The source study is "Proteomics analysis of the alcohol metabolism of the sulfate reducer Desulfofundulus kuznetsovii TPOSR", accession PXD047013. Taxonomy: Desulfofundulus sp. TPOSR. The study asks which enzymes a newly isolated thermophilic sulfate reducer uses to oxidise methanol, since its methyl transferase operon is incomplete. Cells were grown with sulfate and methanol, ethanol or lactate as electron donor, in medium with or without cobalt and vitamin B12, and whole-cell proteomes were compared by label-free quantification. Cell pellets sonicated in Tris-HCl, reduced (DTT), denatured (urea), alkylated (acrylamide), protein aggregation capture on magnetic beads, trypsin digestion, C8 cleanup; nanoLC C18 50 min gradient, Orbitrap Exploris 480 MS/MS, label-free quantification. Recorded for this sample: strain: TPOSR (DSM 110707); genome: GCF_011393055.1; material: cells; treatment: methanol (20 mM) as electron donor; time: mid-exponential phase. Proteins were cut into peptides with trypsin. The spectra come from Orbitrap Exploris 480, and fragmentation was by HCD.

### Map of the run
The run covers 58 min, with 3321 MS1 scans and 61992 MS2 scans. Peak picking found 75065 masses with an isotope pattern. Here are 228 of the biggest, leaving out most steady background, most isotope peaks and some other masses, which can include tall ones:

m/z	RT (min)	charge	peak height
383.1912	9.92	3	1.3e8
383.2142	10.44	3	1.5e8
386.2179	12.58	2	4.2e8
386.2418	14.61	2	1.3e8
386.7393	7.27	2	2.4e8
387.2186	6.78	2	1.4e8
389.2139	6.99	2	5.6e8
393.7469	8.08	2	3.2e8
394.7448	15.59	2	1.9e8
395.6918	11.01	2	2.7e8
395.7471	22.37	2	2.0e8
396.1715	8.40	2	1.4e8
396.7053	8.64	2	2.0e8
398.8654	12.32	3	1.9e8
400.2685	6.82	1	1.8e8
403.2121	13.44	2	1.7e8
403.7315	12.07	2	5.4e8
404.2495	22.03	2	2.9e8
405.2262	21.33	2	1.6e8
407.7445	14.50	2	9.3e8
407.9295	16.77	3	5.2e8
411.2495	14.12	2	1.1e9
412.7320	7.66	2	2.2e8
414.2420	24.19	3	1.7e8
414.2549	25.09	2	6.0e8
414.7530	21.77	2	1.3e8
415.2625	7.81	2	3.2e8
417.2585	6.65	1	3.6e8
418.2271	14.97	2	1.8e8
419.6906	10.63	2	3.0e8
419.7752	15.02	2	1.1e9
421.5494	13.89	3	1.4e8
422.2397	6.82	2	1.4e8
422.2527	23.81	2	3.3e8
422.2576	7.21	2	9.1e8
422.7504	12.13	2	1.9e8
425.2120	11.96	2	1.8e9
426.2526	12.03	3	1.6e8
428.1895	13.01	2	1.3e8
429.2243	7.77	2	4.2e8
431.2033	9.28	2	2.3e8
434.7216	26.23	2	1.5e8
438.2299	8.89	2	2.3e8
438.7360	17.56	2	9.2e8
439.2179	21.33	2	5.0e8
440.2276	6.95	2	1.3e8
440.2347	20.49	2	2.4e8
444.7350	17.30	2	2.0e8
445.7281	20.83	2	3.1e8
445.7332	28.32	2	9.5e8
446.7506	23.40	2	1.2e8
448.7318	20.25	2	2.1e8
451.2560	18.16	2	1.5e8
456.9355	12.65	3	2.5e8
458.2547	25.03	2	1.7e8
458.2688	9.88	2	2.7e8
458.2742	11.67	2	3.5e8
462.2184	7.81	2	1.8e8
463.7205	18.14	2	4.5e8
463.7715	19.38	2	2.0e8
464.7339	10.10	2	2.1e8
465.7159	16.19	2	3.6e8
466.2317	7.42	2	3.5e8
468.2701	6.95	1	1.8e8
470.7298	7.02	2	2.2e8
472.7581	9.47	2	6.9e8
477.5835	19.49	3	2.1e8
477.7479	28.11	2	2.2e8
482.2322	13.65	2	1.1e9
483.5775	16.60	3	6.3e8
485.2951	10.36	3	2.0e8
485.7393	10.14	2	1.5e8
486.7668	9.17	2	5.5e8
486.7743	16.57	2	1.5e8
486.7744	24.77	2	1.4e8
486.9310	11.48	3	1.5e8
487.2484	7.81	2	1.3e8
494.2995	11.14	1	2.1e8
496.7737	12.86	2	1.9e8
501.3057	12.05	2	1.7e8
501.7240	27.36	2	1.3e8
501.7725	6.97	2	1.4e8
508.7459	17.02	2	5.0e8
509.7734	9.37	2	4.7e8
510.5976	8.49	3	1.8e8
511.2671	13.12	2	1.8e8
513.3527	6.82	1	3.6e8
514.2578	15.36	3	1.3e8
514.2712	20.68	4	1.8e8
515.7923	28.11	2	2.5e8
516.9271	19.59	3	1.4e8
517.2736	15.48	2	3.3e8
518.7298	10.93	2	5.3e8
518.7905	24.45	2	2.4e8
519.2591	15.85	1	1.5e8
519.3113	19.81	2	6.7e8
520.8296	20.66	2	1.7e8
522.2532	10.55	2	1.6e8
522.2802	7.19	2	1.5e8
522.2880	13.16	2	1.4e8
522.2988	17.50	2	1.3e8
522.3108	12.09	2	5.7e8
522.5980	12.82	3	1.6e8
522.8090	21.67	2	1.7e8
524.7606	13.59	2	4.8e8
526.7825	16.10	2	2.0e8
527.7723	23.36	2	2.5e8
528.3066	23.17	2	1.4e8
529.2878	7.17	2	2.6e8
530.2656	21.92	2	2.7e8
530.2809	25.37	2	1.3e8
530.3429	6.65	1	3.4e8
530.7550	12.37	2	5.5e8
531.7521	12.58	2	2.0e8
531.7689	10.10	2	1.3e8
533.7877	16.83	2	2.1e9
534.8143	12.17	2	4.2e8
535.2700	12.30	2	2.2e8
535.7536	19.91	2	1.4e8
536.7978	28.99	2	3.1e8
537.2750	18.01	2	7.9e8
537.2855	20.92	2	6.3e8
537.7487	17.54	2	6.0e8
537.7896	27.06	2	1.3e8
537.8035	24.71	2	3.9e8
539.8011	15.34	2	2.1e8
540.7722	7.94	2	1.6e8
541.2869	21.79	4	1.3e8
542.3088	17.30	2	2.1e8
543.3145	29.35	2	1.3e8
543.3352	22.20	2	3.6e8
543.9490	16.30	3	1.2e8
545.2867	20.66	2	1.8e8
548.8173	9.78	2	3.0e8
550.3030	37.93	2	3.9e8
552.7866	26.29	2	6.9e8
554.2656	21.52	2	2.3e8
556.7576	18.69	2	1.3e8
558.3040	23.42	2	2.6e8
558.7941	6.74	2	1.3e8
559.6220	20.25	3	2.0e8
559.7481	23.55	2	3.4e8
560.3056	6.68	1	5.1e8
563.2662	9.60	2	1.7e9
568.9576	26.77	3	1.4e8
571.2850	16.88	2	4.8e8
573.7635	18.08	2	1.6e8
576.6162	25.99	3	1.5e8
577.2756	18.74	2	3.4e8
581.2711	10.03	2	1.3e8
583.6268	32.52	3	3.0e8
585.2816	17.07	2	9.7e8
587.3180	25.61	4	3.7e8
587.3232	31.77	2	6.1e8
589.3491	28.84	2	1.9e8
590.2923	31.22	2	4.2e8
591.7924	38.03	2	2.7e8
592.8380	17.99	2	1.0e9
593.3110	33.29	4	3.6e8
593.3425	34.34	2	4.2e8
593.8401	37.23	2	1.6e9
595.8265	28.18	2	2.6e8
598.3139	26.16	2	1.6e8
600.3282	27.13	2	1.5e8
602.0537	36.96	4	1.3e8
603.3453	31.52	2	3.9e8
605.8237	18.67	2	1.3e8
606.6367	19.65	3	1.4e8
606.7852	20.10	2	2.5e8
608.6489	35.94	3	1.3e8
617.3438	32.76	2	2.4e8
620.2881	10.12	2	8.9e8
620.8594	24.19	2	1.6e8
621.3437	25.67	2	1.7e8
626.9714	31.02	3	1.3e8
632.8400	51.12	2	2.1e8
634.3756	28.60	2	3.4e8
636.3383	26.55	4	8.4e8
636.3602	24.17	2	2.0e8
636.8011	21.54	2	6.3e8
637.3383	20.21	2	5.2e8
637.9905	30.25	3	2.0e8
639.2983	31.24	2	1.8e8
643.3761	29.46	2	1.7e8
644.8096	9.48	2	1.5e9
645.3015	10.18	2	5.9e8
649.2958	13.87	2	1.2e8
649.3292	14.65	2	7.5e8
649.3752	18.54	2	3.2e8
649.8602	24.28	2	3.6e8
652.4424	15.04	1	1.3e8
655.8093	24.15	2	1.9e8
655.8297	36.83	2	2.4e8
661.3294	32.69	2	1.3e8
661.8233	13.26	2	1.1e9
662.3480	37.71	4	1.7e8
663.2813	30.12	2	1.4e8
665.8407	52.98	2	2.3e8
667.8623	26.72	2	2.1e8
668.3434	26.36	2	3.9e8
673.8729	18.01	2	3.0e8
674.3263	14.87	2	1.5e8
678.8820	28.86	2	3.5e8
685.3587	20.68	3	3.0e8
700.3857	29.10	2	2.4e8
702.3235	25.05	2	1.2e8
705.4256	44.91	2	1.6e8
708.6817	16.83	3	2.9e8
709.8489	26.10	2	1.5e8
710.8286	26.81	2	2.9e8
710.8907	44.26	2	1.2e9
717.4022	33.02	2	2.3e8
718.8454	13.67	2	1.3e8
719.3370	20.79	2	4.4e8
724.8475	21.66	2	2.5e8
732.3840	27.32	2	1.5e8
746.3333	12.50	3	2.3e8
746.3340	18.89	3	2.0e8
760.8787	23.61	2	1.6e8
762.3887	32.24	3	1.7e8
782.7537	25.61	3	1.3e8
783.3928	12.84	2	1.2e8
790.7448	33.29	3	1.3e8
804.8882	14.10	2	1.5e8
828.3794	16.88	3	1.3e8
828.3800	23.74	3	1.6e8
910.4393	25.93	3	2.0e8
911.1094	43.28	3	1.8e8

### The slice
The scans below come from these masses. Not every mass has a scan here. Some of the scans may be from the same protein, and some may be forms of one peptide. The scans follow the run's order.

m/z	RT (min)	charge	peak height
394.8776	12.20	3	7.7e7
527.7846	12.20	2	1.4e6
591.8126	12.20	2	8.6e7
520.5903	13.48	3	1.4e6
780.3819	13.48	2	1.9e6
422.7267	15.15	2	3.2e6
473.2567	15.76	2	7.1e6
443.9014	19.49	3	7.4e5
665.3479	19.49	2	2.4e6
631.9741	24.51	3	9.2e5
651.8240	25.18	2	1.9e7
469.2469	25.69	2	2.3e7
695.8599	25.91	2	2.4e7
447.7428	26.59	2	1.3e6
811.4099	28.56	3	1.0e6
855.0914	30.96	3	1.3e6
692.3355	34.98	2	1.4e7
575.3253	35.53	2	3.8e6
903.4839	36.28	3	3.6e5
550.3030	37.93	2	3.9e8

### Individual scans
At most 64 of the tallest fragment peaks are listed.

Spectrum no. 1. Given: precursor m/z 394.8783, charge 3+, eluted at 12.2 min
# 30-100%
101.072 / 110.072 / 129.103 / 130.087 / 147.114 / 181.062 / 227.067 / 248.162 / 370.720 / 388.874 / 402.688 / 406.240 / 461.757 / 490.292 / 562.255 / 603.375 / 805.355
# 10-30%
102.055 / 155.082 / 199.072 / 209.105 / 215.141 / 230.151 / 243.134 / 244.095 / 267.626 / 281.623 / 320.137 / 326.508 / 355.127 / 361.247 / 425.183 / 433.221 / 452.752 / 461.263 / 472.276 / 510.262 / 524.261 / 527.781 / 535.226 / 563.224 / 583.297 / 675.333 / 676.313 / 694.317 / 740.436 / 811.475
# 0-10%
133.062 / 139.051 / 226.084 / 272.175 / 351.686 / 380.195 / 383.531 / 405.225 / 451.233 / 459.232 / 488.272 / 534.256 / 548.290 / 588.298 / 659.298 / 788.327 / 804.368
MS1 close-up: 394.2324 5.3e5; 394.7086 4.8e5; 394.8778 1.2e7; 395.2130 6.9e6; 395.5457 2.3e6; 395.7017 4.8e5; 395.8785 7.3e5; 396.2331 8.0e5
Proposed sequence: QDQAHLEITK
Certainty: 99%
From: Carbon monoxide dehydrogenase (SAMN02745219_00981, A0A1M6DNC7, Desulfofundulus thermosubterraneus)
Fragment matches:
  101.072 a1
  102.055 imm E
  110.072 imm H
  129.103 y1-H2O
  130.087 y1-NH3
  147.114 y1
  209.105 int AH
  215.141 int IT
  226.084 b2-H2O
  227.067 b2-NH3
  230.151 y2-H2O
  243.134 int LE
  244.095 b2
  248.162 y2
  281.623 b5-H2O^2
  355.127 b3-NH3
  361.247 y3
  370.720 y6^2
  380.195 int HLE
  388.874 p-H2O^3
  402.688 b7-H2O^2
  406.240 y7^2
  425.183 b4-H2O
  451.233 int AHLE
  459.232 b8-H2O^2
  461.263 y8-H2O^2
  461.757 y8-NH3^2
  472.276 y4-H2O
  490.292 y4
  527.781 y9^2
  563.224 b5-NH3
  603.375 y5
  676.313 b6-NH3
  740.436 y6
  804.368 b7-H2O
  805.355 b7-NH3
  811.475 y7

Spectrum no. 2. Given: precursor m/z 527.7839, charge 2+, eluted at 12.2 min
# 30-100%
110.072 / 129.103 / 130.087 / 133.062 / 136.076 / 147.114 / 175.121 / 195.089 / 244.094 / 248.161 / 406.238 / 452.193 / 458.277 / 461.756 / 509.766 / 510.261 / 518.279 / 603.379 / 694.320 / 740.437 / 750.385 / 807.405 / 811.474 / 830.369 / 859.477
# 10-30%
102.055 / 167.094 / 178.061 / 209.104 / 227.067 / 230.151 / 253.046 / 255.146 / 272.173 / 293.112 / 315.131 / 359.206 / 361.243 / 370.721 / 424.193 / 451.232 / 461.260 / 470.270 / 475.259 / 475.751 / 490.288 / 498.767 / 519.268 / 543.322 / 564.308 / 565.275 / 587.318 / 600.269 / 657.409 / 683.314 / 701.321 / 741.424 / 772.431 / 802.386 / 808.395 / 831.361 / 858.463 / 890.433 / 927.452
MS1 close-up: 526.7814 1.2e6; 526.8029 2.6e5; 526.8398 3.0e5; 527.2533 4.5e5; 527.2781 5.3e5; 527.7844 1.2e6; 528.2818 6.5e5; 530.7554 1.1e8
Relative to scan 1, this peptide measures about 128.06 Da lighter. The two peak together, so the shorter may have broken off the longer in the ion source. The peaks in common include scan 1's y2, y3, y4, y5, y6, y6^2, y7 and y7^2.
Proposed sequence: DQAHLEITK
Certainty: 99%
From: Carbon monoxide dehydrogenase (SAMN02745219_00981, A0A1M6DNC7, Desulfofundulus thermosubterraneus)
Fragment matches:
  102.055 imm E
  110.072 imm H
  129.103 y1-H2O
  130.087 y1-NH3
  147.114 y1
  209.104 int AH
  227.067 b2-NH3
  230.151 y2-H2O
  244.094 b2
  248.161 y2
  315.131 b3
  361.243 y3
  370.721 y6^2
  406.238 y7^2
  424.193 a4
  451.232 int AHLE
  452.193 b4
  461.260 y8-H2O^2
  461.756 y8-NH3^2
  470.270 y8^2
  490.288 y4
  519.268 p-NH3^2
  565.275 b5
  603.379 y5
  694.320 b6
  740.437 y6
  807.405 b7
  811.474 y7
  890.433 b8-H2O

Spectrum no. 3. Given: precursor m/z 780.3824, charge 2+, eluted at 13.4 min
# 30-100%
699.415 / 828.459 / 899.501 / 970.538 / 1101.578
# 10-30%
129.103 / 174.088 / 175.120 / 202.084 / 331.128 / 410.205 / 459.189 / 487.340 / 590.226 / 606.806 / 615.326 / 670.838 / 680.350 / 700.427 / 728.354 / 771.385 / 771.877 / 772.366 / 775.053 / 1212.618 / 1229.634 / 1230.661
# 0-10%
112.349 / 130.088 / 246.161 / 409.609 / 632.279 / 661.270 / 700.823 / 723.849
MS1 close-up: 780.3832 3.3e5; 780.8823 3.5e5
Proposed sequence: NSEQMAAEPDKIAR
Certainty: 99%
From: Cyclic nucleotide-binding domain-containing protein (SAMN02745219_00165, A0A1M6AJ54, Desulfofundulus thermosubterraneus)
Fragment matches:
  174.088 a2
  175.120 y1
  202.084 b2
  246.161 y2
  331.128 b3
  459.189 b4
  487.340 y4
  590.226 b5
  606.806 y11-NH3^2
  615.326 y11^2
  661.270 b6
  670.838 y12-H2O^2
  699.415 y6
  771.385 p-H2O^2
  771.877 p-NH3^2
  828.459 y7
  899.501 y8
  970.538 y9
  1101.578 y10
  1212.618 y11-NH3
  1229.634 y11

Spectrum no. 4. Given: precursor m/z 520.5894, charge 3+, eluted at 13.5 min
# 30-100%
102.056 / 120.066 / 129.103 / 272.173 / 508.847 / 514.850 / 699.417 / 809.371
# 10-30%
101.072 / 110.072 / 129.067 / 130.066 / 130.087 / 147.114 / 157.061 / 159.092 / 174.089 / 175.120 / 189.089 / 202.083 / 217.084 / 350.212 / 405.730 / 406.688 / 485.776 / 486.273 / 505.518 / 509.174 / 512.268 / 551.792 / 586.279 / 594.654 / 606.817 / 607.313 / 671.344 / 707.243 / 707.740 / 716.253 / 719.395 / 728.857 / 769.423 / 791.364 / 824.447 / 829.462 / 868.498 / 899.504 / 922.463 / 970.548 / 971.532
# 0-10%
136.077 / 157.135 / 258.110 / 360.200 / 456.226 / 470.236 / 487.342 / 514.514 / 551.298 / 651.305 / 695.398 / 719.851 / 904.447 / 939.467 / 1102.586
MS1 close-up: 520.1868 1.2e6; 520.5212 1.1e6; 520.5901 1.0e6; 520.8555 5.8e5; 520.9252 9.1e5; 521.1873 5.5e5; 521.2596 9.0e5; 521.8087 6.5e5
Same neutral mass as scan 3, at another charge and at about the same time. The peaks in common include that scan's b2, y1, y4, y6, y8 and y9.
Proposed sequence: NSEQMAAEPDKIAR
Certainty: 99%
From: Cyclic nucleotide-binding domain-containing protein (SAMN02745219_00165, A0A1M6AJ54, Desulfofundulus thermosubterraneus)
Fragment matches:
  101.072 imm Q
  102.056 imm E
  174.089 a2
  175.120 y1
  202.083 b2
  350.212 y6^2
  405.730 y7-H2O^2
  485.776 y9^2
  486.273 y9^2 isotope
  487.342 y4
  551.298 y10^2
  606.817 y11-NH3^2
  671.344 y12-NH3^2
  699.417 y6
  899.504 y8
  970.548 y9

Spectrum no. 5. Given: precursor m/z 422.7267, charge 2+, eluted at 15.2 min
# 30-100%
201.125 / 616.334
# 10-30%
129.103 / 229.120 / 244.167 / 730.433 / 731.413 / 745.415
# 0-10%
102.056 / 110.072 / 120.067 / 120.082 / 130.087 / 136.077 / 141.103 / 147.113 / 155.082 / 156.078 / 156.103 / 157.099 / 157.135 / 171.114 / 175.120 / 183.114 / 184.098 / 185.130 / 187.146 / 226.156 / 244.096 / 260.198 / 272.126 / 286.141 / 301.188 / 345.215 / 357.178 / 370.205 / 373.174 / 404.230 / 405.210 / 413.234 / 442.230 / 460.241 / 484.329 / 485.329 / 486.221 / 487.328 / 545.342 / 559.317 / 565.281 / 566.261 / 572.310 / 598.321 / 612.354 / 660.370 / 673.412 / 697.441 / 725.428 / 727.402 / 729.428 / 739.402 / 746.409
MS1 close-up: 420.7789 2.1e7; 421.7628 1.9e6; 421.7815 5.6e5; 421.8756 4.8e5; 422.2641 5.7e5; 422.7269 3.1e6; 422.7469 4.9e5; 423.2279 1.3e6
Proposed sequence: DLGVDTPK
Certainty: 99%
From: Carbon monoxide dehydrogenase (SAMN02745219_00981, A0A1M6DNC7, Desulfofundulus thermosubterraneus)
Fragment matches:
  129.103 y1-H2O
  130.087 y1-NH3
  147.113 y1
  157.099 int GV
  171.114 int LG
  201.125 a2
  226.156 y2-H2O
  229.120 b2
  244.167 y2
  272.126 int GVD
  286.141 b3
  345.215 y3
  373.174 int GVDT
  442.230 y4-H2O
  460.241 y4
  559.317 y5
  598.321 y6-H2O
  616.334 y6

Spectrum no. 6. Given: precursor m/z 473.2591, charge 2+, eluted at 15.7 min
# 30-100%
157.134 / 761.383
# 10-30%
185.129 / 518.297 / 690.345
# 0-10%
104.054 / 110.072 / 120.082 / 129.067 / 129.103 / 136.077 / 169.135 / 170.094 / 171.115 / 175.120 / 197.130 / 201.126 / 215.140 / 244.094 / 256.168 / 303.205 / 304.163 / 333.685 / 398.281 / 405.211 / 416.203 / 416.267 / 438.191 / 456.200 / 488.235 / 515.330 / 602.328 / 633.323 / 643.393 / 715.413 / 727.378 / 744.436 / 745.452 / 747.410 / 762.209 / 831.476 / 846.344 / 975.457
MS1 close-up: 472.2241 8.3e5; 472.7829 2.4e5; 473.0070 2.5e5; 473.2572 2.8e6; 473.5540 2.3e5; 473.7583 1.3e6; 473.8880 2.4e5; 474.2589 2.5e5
Proposed sequence: AIAGDLTER
Certainty: 90%
From: Methyl-accepting transducer domain-containing protein (GFC01_12425, A0A6N7ISJ3, Desulfofundulus thermobenzoicus)
Fragment matches:
  129.067 int AG
  157.134 a2
  175.120 y1
  185.129 b2
  197.130 int LT-H2O
  215.140 int LT
  244.094 int AGD
  256.168 b3
  304.163 y2
  405.211 y3
  518.297 y4
  633.323 y5
  690.345 y6
  761.383 y7

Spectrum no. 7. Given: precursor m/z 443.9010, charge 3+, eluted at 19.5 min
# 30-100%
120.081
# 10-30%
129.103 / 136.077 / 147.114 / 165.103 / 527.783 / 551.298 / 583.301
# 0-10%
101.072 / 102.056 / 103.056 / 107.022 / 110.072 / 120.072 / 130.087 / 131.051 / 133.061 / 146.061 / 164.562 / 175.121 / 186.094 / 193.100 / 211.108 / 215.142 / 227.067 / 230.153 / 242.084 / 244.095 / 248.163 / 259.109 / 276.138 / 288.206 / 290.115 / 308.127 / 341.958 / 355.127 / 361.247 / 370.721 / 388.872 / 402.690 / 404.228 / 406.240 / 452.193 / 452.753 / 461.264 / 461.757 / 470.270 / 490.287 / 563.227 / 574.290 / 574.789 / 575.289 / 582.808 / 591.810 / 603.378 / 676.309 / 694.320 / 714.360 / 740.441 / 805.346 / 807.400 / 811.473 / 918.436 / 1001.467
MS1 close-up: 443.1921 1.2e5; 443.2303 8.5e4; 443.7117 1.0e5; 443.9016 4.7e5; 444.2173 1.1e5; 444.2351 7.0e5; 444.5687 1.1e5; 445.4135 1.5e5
Against scan 1, the neutral mass is about 147.07 Da heavier. The peaks in common include scan 1's y3, y4, y5, y6, y6^2, y7, y7^2 and y9^2.
Proposed sequence: FQDQAHLEITK
Certainty: 99%
From: Carbon monoxide dehydrogenase (SAMN02745219_00981, A0A1M6DNC7, Desulfofundulus thermosubterraneus)
Fragment matches:
  101.072 imm Q
  102.056 imm E
  110.072 imm H
  120.081 imm F
  129.103 y1-H2O
  130.087 y1-NH3
  147.114 y1
  215.142 int IT
  230.153 y2-H2O
  244.095 int QD
  248.163 y2
  259.109 b2-NH3
  276.138 b2
  361.247 y3
  370.721 y6^2
  406.240 y7^2
  452.193 int DQAH
  461.264 y8-H2O^2
  461.757 y8-NH3^2
  470.270 y8^2
  490.287 y4
  527.783 y9^2
  582.808 y10-H2O^2
  583.301 y10-NH3^2
  591.810 y10^2
  603.378 y5
  740.441 y6
  811.473 y7

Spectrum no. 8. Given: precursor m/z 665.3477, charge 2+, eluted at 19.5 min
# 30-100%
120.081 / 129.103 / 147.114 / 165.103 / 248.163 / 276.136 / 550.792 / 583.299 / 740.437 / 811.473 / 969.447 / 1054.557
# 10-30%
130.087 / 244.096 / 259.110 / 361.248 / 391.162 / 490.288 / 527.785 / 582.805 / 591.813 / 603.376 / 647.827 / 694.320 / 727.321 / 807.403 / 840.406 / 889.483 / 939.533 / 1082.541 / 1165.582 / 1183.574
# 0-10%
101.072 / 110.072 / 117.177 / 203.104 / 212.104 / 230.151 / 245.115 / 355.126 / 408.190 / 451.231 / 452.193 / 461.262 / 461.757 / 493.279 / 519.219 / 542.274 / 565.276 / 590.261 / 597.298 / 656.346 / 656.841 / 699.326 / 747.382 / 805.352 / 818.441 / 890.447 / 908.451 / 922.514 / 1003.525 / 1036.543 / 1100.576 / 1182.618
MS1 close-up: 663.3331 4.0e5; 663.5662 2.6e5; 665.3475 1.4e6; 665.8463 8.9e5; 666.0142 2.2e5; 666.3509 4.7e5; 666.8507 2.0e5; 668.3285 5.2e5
Same neutral mass as scan 7, in a different charge state and at about the same time. Shared peaks include that scan's y2, y3, y4, y5, y6, y7, y9^2 and y10^2.
Proposed sequence: FQDQAHLEITK
Certainty: 99%
From: Carbon monoxide dehydrogenase (SAMN02745219_00981, A0A1M6DNC7, Desulfofundulus thermosubterraneus)
Fragment matches:
  101.072 imm Q
  110.072 imm H
  120.081 imm F
  129.103 y1-H2O
  130.087 y1-NH3
  147.114 y1
  230.151 y2-H2O
  244.096 int QD
  248.163 y2
  259.110 b2-NH3
  276.136 b2
  361.248 y3
  391.162 b3
  451.231 int AHLE
  452.193 int DQAH
  461.262 y8-H2O^2
  461.757 y8-NH3^2
  490.288 y4
  493.279 int HLEI
  519.219 b4
  527.785 y9^2
  582.805 y10-H2O^2
  583.299 y10-NH3^2
  590.261 b5
  591.813 y10^2
  603.376 y5
  656.346 p-H2O^2
  656.841 p-NH3^2
  699.326 a6
  727.321 b6
  740.437 y6
  811.473 y7
  840.406 b7
  922.514 y8-NH3
  939.533 y8
  969.447 b8
  1036.543 y9-H2O
  1054.557 y9
  1082.541 b9
  1165.582 b10-H2O
  1182.618 y10
  1183.574 b10

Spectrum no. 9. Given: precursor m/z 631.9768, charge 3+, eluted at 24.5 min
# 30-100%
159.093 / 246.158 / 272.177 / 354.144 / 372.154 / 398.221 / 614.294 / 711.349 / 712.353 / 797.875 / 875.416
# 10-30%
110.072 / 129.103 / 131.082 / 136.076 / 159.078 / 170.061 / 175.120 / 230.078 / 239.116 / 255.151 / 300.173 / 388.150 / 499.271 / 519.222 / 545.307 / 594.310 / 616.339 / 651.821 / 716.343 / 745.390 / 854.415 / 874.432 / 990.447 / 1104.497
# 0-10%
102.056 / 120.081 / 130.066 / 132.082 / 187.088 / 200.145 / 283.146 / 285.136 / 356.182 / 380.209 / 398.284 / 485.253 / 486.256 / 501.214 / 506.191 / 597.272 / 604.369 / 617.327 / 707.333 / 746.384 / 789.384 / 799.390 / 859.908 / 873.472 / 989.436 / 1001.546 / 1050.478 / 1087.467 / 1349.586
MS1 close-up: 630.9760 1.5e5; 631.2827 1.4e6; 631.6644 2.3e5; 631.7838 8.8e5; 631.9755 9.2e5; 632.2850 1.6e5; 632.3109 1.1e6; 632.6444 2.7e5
Proposed sequence: WLYEDGEQKEAALDAR
Certainty: 99%
From: Cyclic nucleotide-binding domain-containing protein (SAMN02745219_00165, A0A1M6AJ54, Desulfofundulus thermosubterraneus)
Fragment matches:
  102.056 imm E
  136.076 imm Y
  159.093 imm W
  175.120 y1
  246.158 y2
  272.177 a2
  300.173 b2
  545.307 y5
  594.310 y11^2
  616.339 y6
  651.821 y12^2
  707.333 y13-H2O^2
  716.343 y13^2
  745.390 y7
  797.875 y14^2
  854.415 y15^2
  1001.546 y9

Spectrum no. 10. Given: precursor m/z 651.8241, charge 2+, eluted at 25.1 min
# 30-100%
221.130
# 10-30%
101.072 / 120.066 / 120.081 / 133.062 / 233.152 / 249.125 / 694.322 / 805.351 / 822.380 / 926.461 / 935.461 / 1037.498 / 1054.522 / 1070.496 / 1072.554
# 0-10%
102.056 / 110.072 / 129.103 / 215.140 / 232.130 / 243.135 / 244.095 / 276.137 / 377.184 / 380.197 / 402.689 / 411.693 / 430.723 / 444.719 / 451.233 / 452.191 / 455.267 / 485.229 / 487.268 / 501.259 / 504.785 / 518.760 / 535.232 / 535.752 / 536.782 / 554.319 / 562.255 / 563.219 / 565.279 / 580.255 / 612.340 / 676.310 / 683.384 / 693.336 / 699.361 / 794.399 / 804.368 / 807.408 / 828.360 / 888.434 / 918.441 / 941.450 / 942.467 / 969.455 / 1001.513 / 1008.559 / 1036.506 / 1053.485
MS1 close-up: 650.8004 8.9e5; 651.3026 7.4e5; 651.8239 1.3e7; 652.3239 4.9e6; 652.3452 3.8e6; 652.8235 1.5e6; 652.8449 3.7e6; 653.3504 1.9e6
Proposed sequence: TFQDQAHLEIT
Certainty: 99%
From: Carbon monoxide dehydrogenase (SAMN02745219_00981, A0A1M6DNC7, Desulfofundulus thermosubterraneus)
Fragment matches:
  101.072 imm Q
  102.056 y1-H2O
  110.072 imm H
  120.066 y1
  120.081 imm F
  215.140 y2-H2O
  221.130 a2
  233.152 y2
  243.135 int LE
  244.095 int QD
  249.125 b2
  276.137 int FQ
  377.184 b3
  380.197 int HLE
  451.233 int AHLE
  452.191 int DQAH
  518.760 y9-H2O^2
  535.752 b9^2
  612.340 y5
  683.384 y6
  828.360 b7
  926.461 y8
  941.450 b8
  1036.506 y9-H2O
  1037.498 y9-NH3
  1054.522 y9
  1070.496 b9

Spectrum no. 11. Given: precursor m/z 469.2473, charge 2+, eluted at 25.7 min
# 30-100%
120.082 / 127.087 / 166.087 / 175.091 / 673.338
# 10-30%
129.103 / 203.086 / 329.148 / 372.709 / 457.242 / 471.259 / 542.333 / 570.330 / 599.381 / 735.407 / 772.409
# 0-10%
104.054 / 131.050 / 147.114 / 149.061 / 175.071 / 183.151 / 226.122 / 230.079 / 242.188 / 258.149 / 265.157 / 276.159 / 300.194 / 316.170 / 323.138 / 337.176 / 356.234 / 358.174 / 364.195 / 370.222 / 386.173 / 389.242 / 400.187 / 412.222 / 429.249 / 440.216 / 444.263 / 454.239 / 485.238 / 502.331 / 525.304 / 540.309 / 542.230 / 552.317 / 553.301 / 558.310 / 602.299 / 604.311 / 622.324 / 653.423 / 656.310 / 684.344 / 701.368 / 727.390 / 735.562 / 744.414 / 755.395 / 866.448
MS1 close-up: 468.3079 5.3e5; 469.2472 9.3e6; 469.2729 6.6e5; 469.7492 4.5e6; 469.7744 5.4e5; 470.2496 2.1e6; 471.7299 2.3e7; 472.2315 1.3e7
Proposed sequence: AMLKNDVF
Certainty: 99%
From: Carbon monoxide dehydrogenase (SAMN02745219_00981, A0A1M6DNC7, Desulfofundulus thermosubterraneus)
Fragment matches:
  104.054 imm M
  120.082 imm F
  166.087 y1
  175.091 a2
  203.086 b2
  230.079 int ND
  242.188 int LK
  265.157 y2
  316.170 b3
  329.148 int NDV
  337.176 b6^2
  356.234 int LKN
  358.174 int KND
  444.263 b4
  457.242 int KNDV
  471.259 int LKND
  558.310 b5
  604.311 y5-H2O
  622.324 y5
  656.310 b6-NH3
  673.338 b6
  735.407 y6
  744.414 a7
  772.409 b7
  866.448 y7

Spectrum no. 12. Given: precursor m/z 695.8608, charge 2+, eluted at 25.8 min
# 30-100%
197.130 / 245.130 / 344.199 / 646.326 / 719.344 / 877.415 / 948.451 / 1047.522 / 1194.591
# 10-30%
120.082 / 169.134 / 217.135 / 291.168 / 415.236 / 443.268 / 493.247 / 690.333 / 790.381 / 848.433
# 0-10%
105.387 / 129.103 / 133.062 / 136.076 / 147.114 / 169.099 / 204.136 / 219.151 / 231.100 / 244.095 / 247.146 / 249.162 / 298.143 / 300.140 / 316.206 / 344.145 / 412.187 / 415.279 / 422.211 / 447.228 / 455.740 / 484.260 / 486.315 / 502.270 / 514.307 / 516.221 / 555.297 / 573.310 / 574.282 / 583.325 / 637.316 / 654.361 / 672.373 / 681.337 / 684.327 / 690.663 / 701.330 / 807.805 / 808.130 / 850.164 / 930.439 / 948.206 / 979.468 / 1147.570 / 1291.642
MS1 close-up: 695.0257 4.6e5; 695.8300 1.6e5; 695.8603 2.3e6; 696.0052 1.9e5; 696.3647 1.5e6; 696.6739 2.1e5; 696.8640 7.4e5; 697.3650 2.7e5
Proposed sequence: VPFVASAPEAMSGK
Certainty: 99%
From: Carbon monoxide dehydrogenase (SAMN02745219_00981, A0A1M6DNC7, Desulfofundulus thermosubterraneus)
Fragment matches:
  120.082 imm F
  129.103 y1-H2O
  147.114 y1
  169.099 int AP
  169.134 a2
  197.130 b2
  204.136 y2
  217.135 int PF-CO
  219.151 int FV-CO
  245.130 int PF
  247.146 int FV
  291.168 y3
  298.143 int APE
  316.206 a3
  344.199 b3
  415.236 int PFVA
  422.211 y4
  443.268 b4
  493.247 y5
  502.270 int PFVAS
  514.307 b5
  573.310 int PFVASA
  583.325 b6-H2O
  637.316 y13-H2O^2
  646.326 y13^2
  654.361 b7-H2O
  672.373 b7
  701.330 y7-H2O
  719.344 y7
  790.381 y8
  877.415 y9
  930.439 y10-H2O
  948.451 y10
  1047.522 y11
  1194.591 y12
  1291.642 y13

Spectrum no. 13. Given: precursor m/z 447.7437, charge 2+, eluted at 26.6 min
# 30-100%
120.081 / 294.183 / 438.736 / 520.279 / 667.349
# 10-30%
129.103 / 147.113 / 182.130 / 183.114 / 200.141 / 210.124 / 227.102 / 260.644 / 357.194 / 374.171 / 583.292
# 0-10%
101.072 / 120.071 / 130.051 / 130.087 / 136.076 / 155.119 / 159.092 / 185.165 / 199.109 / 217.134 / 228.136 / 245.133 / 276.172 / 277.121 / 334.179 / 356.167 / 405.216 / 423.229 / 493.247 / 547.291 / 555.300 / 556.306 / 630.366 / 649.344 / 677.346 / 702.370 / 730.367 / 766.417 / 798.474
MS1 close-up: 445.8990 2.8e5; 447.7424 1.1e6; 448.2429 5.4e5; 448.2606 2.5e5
Proposed sequence: QVFPEFK
Certainty: 98%
From: FecR family protein (SAMN02745219_00178, A0A1M6AKB5, Desulfofundulus thermosubterraneus)
Fragment matches:
  101.072 a1
  120.081 imm F
  129.103 y1-H2O
  130.087 y1-NH3
  147.113 y1
  199.109 int PE-CO
  200.141 a2
  210.124 b2-H2O
  227.102 int PE
  228.136 b2
  260.644 y4^2
  276.172 y2-H2O
  277.121 int EF
  294.183 y2
  334.179 y5^2
  357.194 b3-H2O
  374.171 int FPE
  405.216 y3-H2O
  423.229 y3
  438.736 p-H2O^2
  520.279 y4
  583.292 b5-H2O
  649.344 y5-H2O
  667.349 y5
  730.367 b6-H2O
  766.417 y6

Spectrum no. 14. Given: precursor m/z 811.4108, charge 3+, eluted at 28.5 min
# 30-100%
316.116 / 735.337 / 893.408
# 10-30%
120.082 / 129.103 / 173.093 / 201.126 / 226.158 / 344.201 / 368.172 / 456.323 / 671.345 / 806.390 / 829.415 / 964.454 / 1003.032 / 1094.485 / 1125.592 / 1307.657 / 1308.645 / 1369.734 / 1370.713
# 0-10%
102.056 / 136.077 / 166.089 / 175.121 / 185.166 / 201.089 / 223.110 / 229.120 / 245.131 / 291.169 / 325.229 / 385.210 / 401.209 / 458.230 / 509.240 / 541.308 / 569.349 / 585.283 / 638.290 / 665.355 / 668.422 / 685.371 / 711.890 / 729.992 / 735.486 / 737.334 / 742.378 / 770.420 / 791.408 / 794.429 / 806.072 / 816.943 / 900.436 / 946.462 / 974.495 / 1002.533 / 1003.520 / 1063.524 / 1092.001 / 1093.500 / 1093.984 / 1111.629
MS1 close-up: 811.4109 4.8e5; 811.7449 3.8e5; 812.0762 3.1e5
Proposed sequence: AEDLGVDTPKVPFVASAPEAM(ox)SGK
Certainty: 90%
From: Carbon monoxide dehydrogenase (SAMN02745219_00981, A0A1M6DNC7, Desulfofundulus thermosubterraneus)
Fragment matches:
  102.056 imm E
  120.082 imm F
  129.103 y1-H2O
  173.093 a2
  201.089 b2
  201.126 int DL-CO
  226.158 int PK
  229.120 int DL
  245.131 int PF
  291.169 y3
  316.116 b3
  325.229 int PKV
  344.201 int VPF
  368.172 y7^2
  385.210 int DLGV
  509.240 y5
  569.349 int PKVPF
  585.283 b6
  638.290 y6
  668.422 int PKVPFV
  671.345 y7-CH4SO
  685.371 b13^2
  735.337 y7
  742.378 y8-CH4SO
  770.420 b15^2
  806.390 y8
  829.415 y9-CH4SO
  893.408 y9
  964.454 y10
  1002.533 y20^2
  1003.032 y20^2 isotope
  1063.524 y11
  1125.592 b11
  1307.657 y13
  1369.734 b13

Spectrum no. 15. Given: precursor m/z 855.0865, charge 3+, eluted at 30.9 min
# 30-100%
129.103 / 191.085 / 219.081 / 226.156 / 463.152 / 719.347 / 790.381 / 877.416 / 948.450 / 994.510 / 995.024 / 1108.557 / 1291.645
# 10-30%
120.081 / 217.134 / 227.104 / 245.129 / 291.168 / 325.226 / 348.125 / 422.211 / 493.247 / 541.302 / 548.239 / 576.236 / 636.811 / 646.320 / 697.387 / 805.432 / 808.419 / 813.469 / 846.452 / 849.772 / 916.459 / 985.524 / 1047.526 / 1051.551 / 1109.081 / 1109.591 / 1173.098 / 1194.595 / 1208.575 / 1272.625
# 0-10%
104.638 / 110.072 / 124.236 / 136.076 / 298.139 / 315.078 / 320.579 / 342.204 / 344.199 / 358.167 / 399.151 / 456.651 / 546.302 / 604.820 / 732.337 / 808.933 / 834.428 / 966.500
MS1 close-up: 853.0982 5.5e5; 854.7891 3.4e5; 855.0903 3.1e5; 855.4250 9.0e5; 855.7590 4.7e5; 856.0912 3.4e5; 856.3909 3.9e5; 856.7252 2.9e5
Against scan 12, the neutral mass is about 1172.53 Da heavier. Recurring here: that scan's y7, y8, y9, y10, y11, y12, y13 and y13^2.
Proposed sequence: M(ox)AEDLGVDTPKVPFVASAPEAMSGK
Certainty: 90%
From: Carbon monoxide dehydrogenase (SAMN02745219_00981, A0A1M6DNC7, Desulfofundulus thermosubterraneus)
Fragment matches:
  120.081 imm F
  129.103 y1-H2O
  191.085 a2
  217.134 int PF-CO
  219.081 b2
  226.156 int PK
  227.104 int PE
  245.129 int PF
  291.168 y3
  298.139 int APE
  325.226 int PKV
  344.199 int VPF
  348.125 b3
  399.151 b4-CH4SO
  422.211 y4
  463.152 b4
  493.247 y5
  548.239 a5
  576.236 b5
  636.811 b12^2
  646.320 y13^2
  719.347 y7
  732.337 b7
  790.381 y8
  808.419 b15^2
  877.416 y9
  916.459 y18^2
  948.450 y10
  985.524 y20-H2O^2
  994.510 y20^2
  1047.526 y11
  1108.557 y22^2
  1173.098 y23^2
  1194.595 y12
  1272.625 b12
  1291.645 y13

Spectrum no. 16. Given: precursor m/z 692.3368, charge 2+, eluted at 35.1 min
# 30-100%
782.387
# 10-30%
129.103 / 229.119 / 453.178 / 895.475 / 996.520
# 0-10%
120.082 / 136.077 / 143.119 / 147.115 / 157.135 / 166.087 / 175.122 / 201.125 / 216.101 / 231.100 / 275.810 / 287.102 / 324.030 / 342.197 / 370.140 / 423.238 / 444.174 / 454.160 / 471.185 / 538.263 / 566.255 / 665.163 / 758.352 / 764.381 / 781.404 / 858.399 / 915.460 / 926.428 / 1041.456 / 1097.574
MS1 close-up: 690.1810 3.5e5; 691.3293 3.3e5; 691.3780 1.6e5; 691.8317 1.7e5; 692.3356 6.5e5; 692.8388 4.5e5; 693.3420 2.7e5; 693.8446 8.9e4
Proposed sequence: no confident match

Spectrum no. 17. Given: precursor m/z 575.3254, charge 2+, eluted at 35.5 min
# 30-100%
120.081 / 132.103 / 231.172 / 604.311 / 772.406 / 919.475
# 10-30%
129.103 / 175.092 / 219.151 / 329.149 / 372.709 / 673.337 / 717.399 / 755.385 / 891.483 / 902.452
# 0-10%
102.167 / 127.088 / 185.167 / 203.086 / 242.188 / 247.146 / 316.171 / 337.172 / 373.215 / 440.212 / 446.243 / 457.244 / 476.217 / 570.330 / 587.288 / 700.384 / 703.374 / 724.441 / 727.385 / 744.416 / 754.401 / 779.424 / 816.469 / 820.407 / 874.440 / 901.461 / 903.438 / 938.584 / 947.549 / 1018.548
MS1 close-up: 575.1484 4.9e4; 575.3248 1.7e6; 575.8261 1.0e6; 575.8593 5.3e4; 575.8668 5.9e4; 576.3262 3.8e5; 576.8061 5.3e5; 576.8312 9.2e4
Compared with scan 11, the neutral mass is about 212.16 Da heavier. Recurring here: that scan's b2, b3, b6, b6^2 and b7.
Proposed sequence: AMLKNDVFVI
Certainty: 99%
From: Carbon monoxide dehydrogenase (SAMN02745219_00981, A0A1M6DNC7, Desulfofundulus thermosubterraneus)
Fragment matches:
  120.081 imm F
  132.103 y1
  175.092 a2
  203.086 b2
  219.151 int VF-CO
  231.172 y2
  242.188 int LK
  247.146 int VF
  316.171 b3
  329.149 int NDV
  337.172 b6^2
  457.244 int KNDV
  476.217 int NDVF
  673.337 b6
  744.416 a7
  754.401 b7-H2O
  755.385 b7-NH3
  772.406 b7
  816.469 y7-H2O
  891.483 a8
  901.461 b8-H2O
  902.452 b8-NH3
  919.475 b8
  1018.548 b9

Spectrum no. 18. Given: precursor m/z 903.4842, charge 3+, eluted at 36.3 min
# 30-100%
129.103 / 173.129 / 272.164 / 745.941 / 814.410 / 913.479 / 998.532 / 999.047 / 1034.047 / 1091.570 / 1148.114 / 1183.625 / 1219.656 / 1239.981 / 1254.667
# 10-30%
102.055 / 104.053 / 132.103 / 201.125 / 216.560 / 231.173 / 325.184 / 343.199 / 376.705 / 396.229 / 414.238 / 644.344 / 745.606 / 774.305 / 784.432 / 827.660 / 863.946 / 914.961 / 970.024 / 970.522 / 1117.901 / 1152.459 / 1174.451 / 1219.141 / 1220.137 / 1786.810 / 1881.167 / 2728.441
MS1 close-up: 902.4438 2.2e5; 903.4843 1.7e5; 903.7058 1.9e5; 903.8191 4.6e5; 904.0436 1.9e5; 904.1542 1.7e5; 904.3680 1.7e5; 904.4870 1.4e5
Proposed sequence: TVAAALDAGLVVPAGDRFNPEQPMLR
Certainty: 90%
From: FecR family protein (SAMN02745219_00178, A0A1M6AKB5, Desulfofundulus thermosubterraneus)
Fragment matches:
  102.055 imm E
  104.053 imm M
  173.129 a2
  201.125 b2
  272.164 b3
  325.184 b4-H2O
  343.199 b4
  396.229 b5-H2O
  414.238 b5
  644.344 y10^2
  814.410 y14^2
  863.946 y15^2
  913.479 y16^2
  970.024 y17^2
  970.522 y17^2 isotope
  998.532 y18^2
  1034.047 y19^2
  1091.570 y20^2
  1148.114 y21^2
  1183.625 y22^2
  1219.141 y23^2
  1254.667 y24^2

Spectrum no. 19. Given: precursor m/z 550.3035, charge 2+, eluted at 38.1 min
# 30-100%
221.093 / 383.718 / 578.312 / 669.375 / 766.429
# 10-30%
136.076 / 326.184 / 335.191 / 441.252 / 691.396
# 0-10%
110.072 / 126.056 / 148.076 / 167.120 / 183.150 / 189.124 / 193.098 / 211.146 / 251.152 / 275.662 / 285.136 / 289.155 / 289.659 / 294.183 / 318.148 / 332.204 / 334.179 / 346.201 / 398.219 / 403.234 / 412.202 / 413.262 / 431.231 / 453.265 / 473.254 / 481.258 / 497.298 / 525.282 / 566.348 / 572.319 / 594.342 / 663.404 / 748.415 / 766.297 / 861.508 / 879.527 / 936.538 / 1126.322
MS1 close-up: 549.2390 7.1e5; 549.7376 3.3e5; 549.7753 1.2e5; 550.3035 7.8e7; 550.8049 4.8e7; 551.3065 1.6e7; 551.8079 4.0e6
Proposed sequence: YGLPPVFHIG
Certainty: 99%
From: Carbon monoxide dehydrogenase (SAMN02745219_00981, A0A1M6DNC7, Desulfofundulus thermosubterraneus)
Fragment matches:
  110.072 imm H
  136.076 imm Y
  183.150 int LP-CO
  189.124 y2
  193.098 a2
  211.146 int LP
  221.093 b2
  251.152 int HI
  285.136 int FH
  294.183 int PPV
  326.184 y3
  334.179 b3
  335.191 y6^2
  383.718 y7^2
  398.219 int FHI
  403.234 a4
  431.231 b4
  441.252 int PPVF
  473.254 y4
  481.258 int PVFH
  572.319 y5
  578.312 int PPVFH
  594.342 int PVFHI
  669.375 y6
  691.396 int PPVFHI
  766.429 y7
  936.538 y9

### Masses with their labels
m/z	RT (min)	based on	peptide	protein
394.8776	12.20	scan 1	QDQAHLEITK	Carbon monoxide dehydrogenase (A0A1M6DNC7)
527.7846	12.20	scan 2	DQAHLEITK	Carbon monoxide dehydrogenase (A0A1M6DNC7)
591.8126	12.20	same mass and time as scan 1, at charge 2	QDQAHLEITK	Carbon monoxide dehydrogenase (A0A1M6DNC7)
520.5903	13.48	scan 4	NSEQMAAEPDKIAR	Cyclic nucleotide-binding domain-containing protein (A0A1M6AJ54)
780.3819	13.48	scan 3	NSEQMAAEPDKIAR	Cyclic nucleotide-binding domain-containing protein (A0A1M6AJ54)
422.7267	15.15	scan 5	DLGVDTPK	Carbon monoxide dehydrogenase (A0A1M6DNC7)
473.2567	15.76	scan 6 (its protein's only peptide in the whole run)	AIAGDLTER	Methyl-accepting transducer domain-containing protein (A0A6N7ISJ3) (rests on one peptide)
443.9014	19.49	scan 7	FQDQAHLEITK	Carbon monoxide dehydrogenase (A0A1M6DNC7)
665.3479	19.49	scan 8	FQDQAHLEITK	Carbon monoxide dehydrogenase (A0A1M6DNC7)
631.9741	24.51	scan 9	WLYEDGEQKEAALDAR	Cyclic nucleotide-binding domain-containing protein (A0A1M6AJ54)
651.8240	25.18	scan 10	TFQDQAHLEIT	Carbon monoxide dehydrogenase (A0A1M6DNC7)
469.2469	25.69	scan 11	AMLKNDVF	Carbon monoxide dehydrogenase (A0A1M6DNC7)
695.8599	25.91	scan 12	VPFVASAPEAMSGK	Carbon monoxide dehydrogenase (A0A1M6DNC7)
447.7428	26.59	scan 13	QVFPEFK	FecR family protein (A0A1M6AKB5)
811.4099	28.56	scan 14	AEDLGVDTPKVPFVASAPEAM(ox)SGK	Carbon monoxide dehydrogenase (A0A1M6DNC7)
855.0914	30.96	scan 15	M(ox)AEDLGVDTPKVPFVASAPEAMSGK	Carbon monoxide dehydrogenase (A0A1M6DNC7)
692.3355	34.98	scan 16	unknown	-
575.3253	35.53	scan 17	AMLKNDVFVI	Carbon monoxide dehydrogenase (A0A1M6DNC7)
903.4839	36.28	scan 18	TVAAALDAGLVVPAGDRFNPEQPMLR	FecR family protein (A0A1M6AKB5)
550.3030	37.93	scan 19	YGLPPVFHIG	Carbon monoxide dehydrogenase (A0A1M6DNC7)

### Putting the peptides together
- Scans 1, 2, 5, 7, 8, 10, 11, 12, 14, 15, 17 and 19: 11 peptides of Carbon monoxide dehydrogenase (SAMN02745219_00981, A0A1M6DNC7, Desulfofundulus thermosubterraneus). These scans cover residues 474-495, 538-547 and 562-586 of its 673 residues.
- Scans 3, 4 and 9: 2 peptides of Cyclic nucleotide-binding domain-containing protein (SAMN02745219_00165, A0A1M6AJ54, Desulfofundulus thermosubterraneus). These scans cover residues 235-248 and 255-270 of its 363 residues.
- Scans 13 and 18: 2 peptides of FecR family protein (SAMN02745219_00178, A0A1M6AKB5, Desulfofundulus thermosubterraneus). These scans cover residues 43-49 and 182-207 of its 886 residues.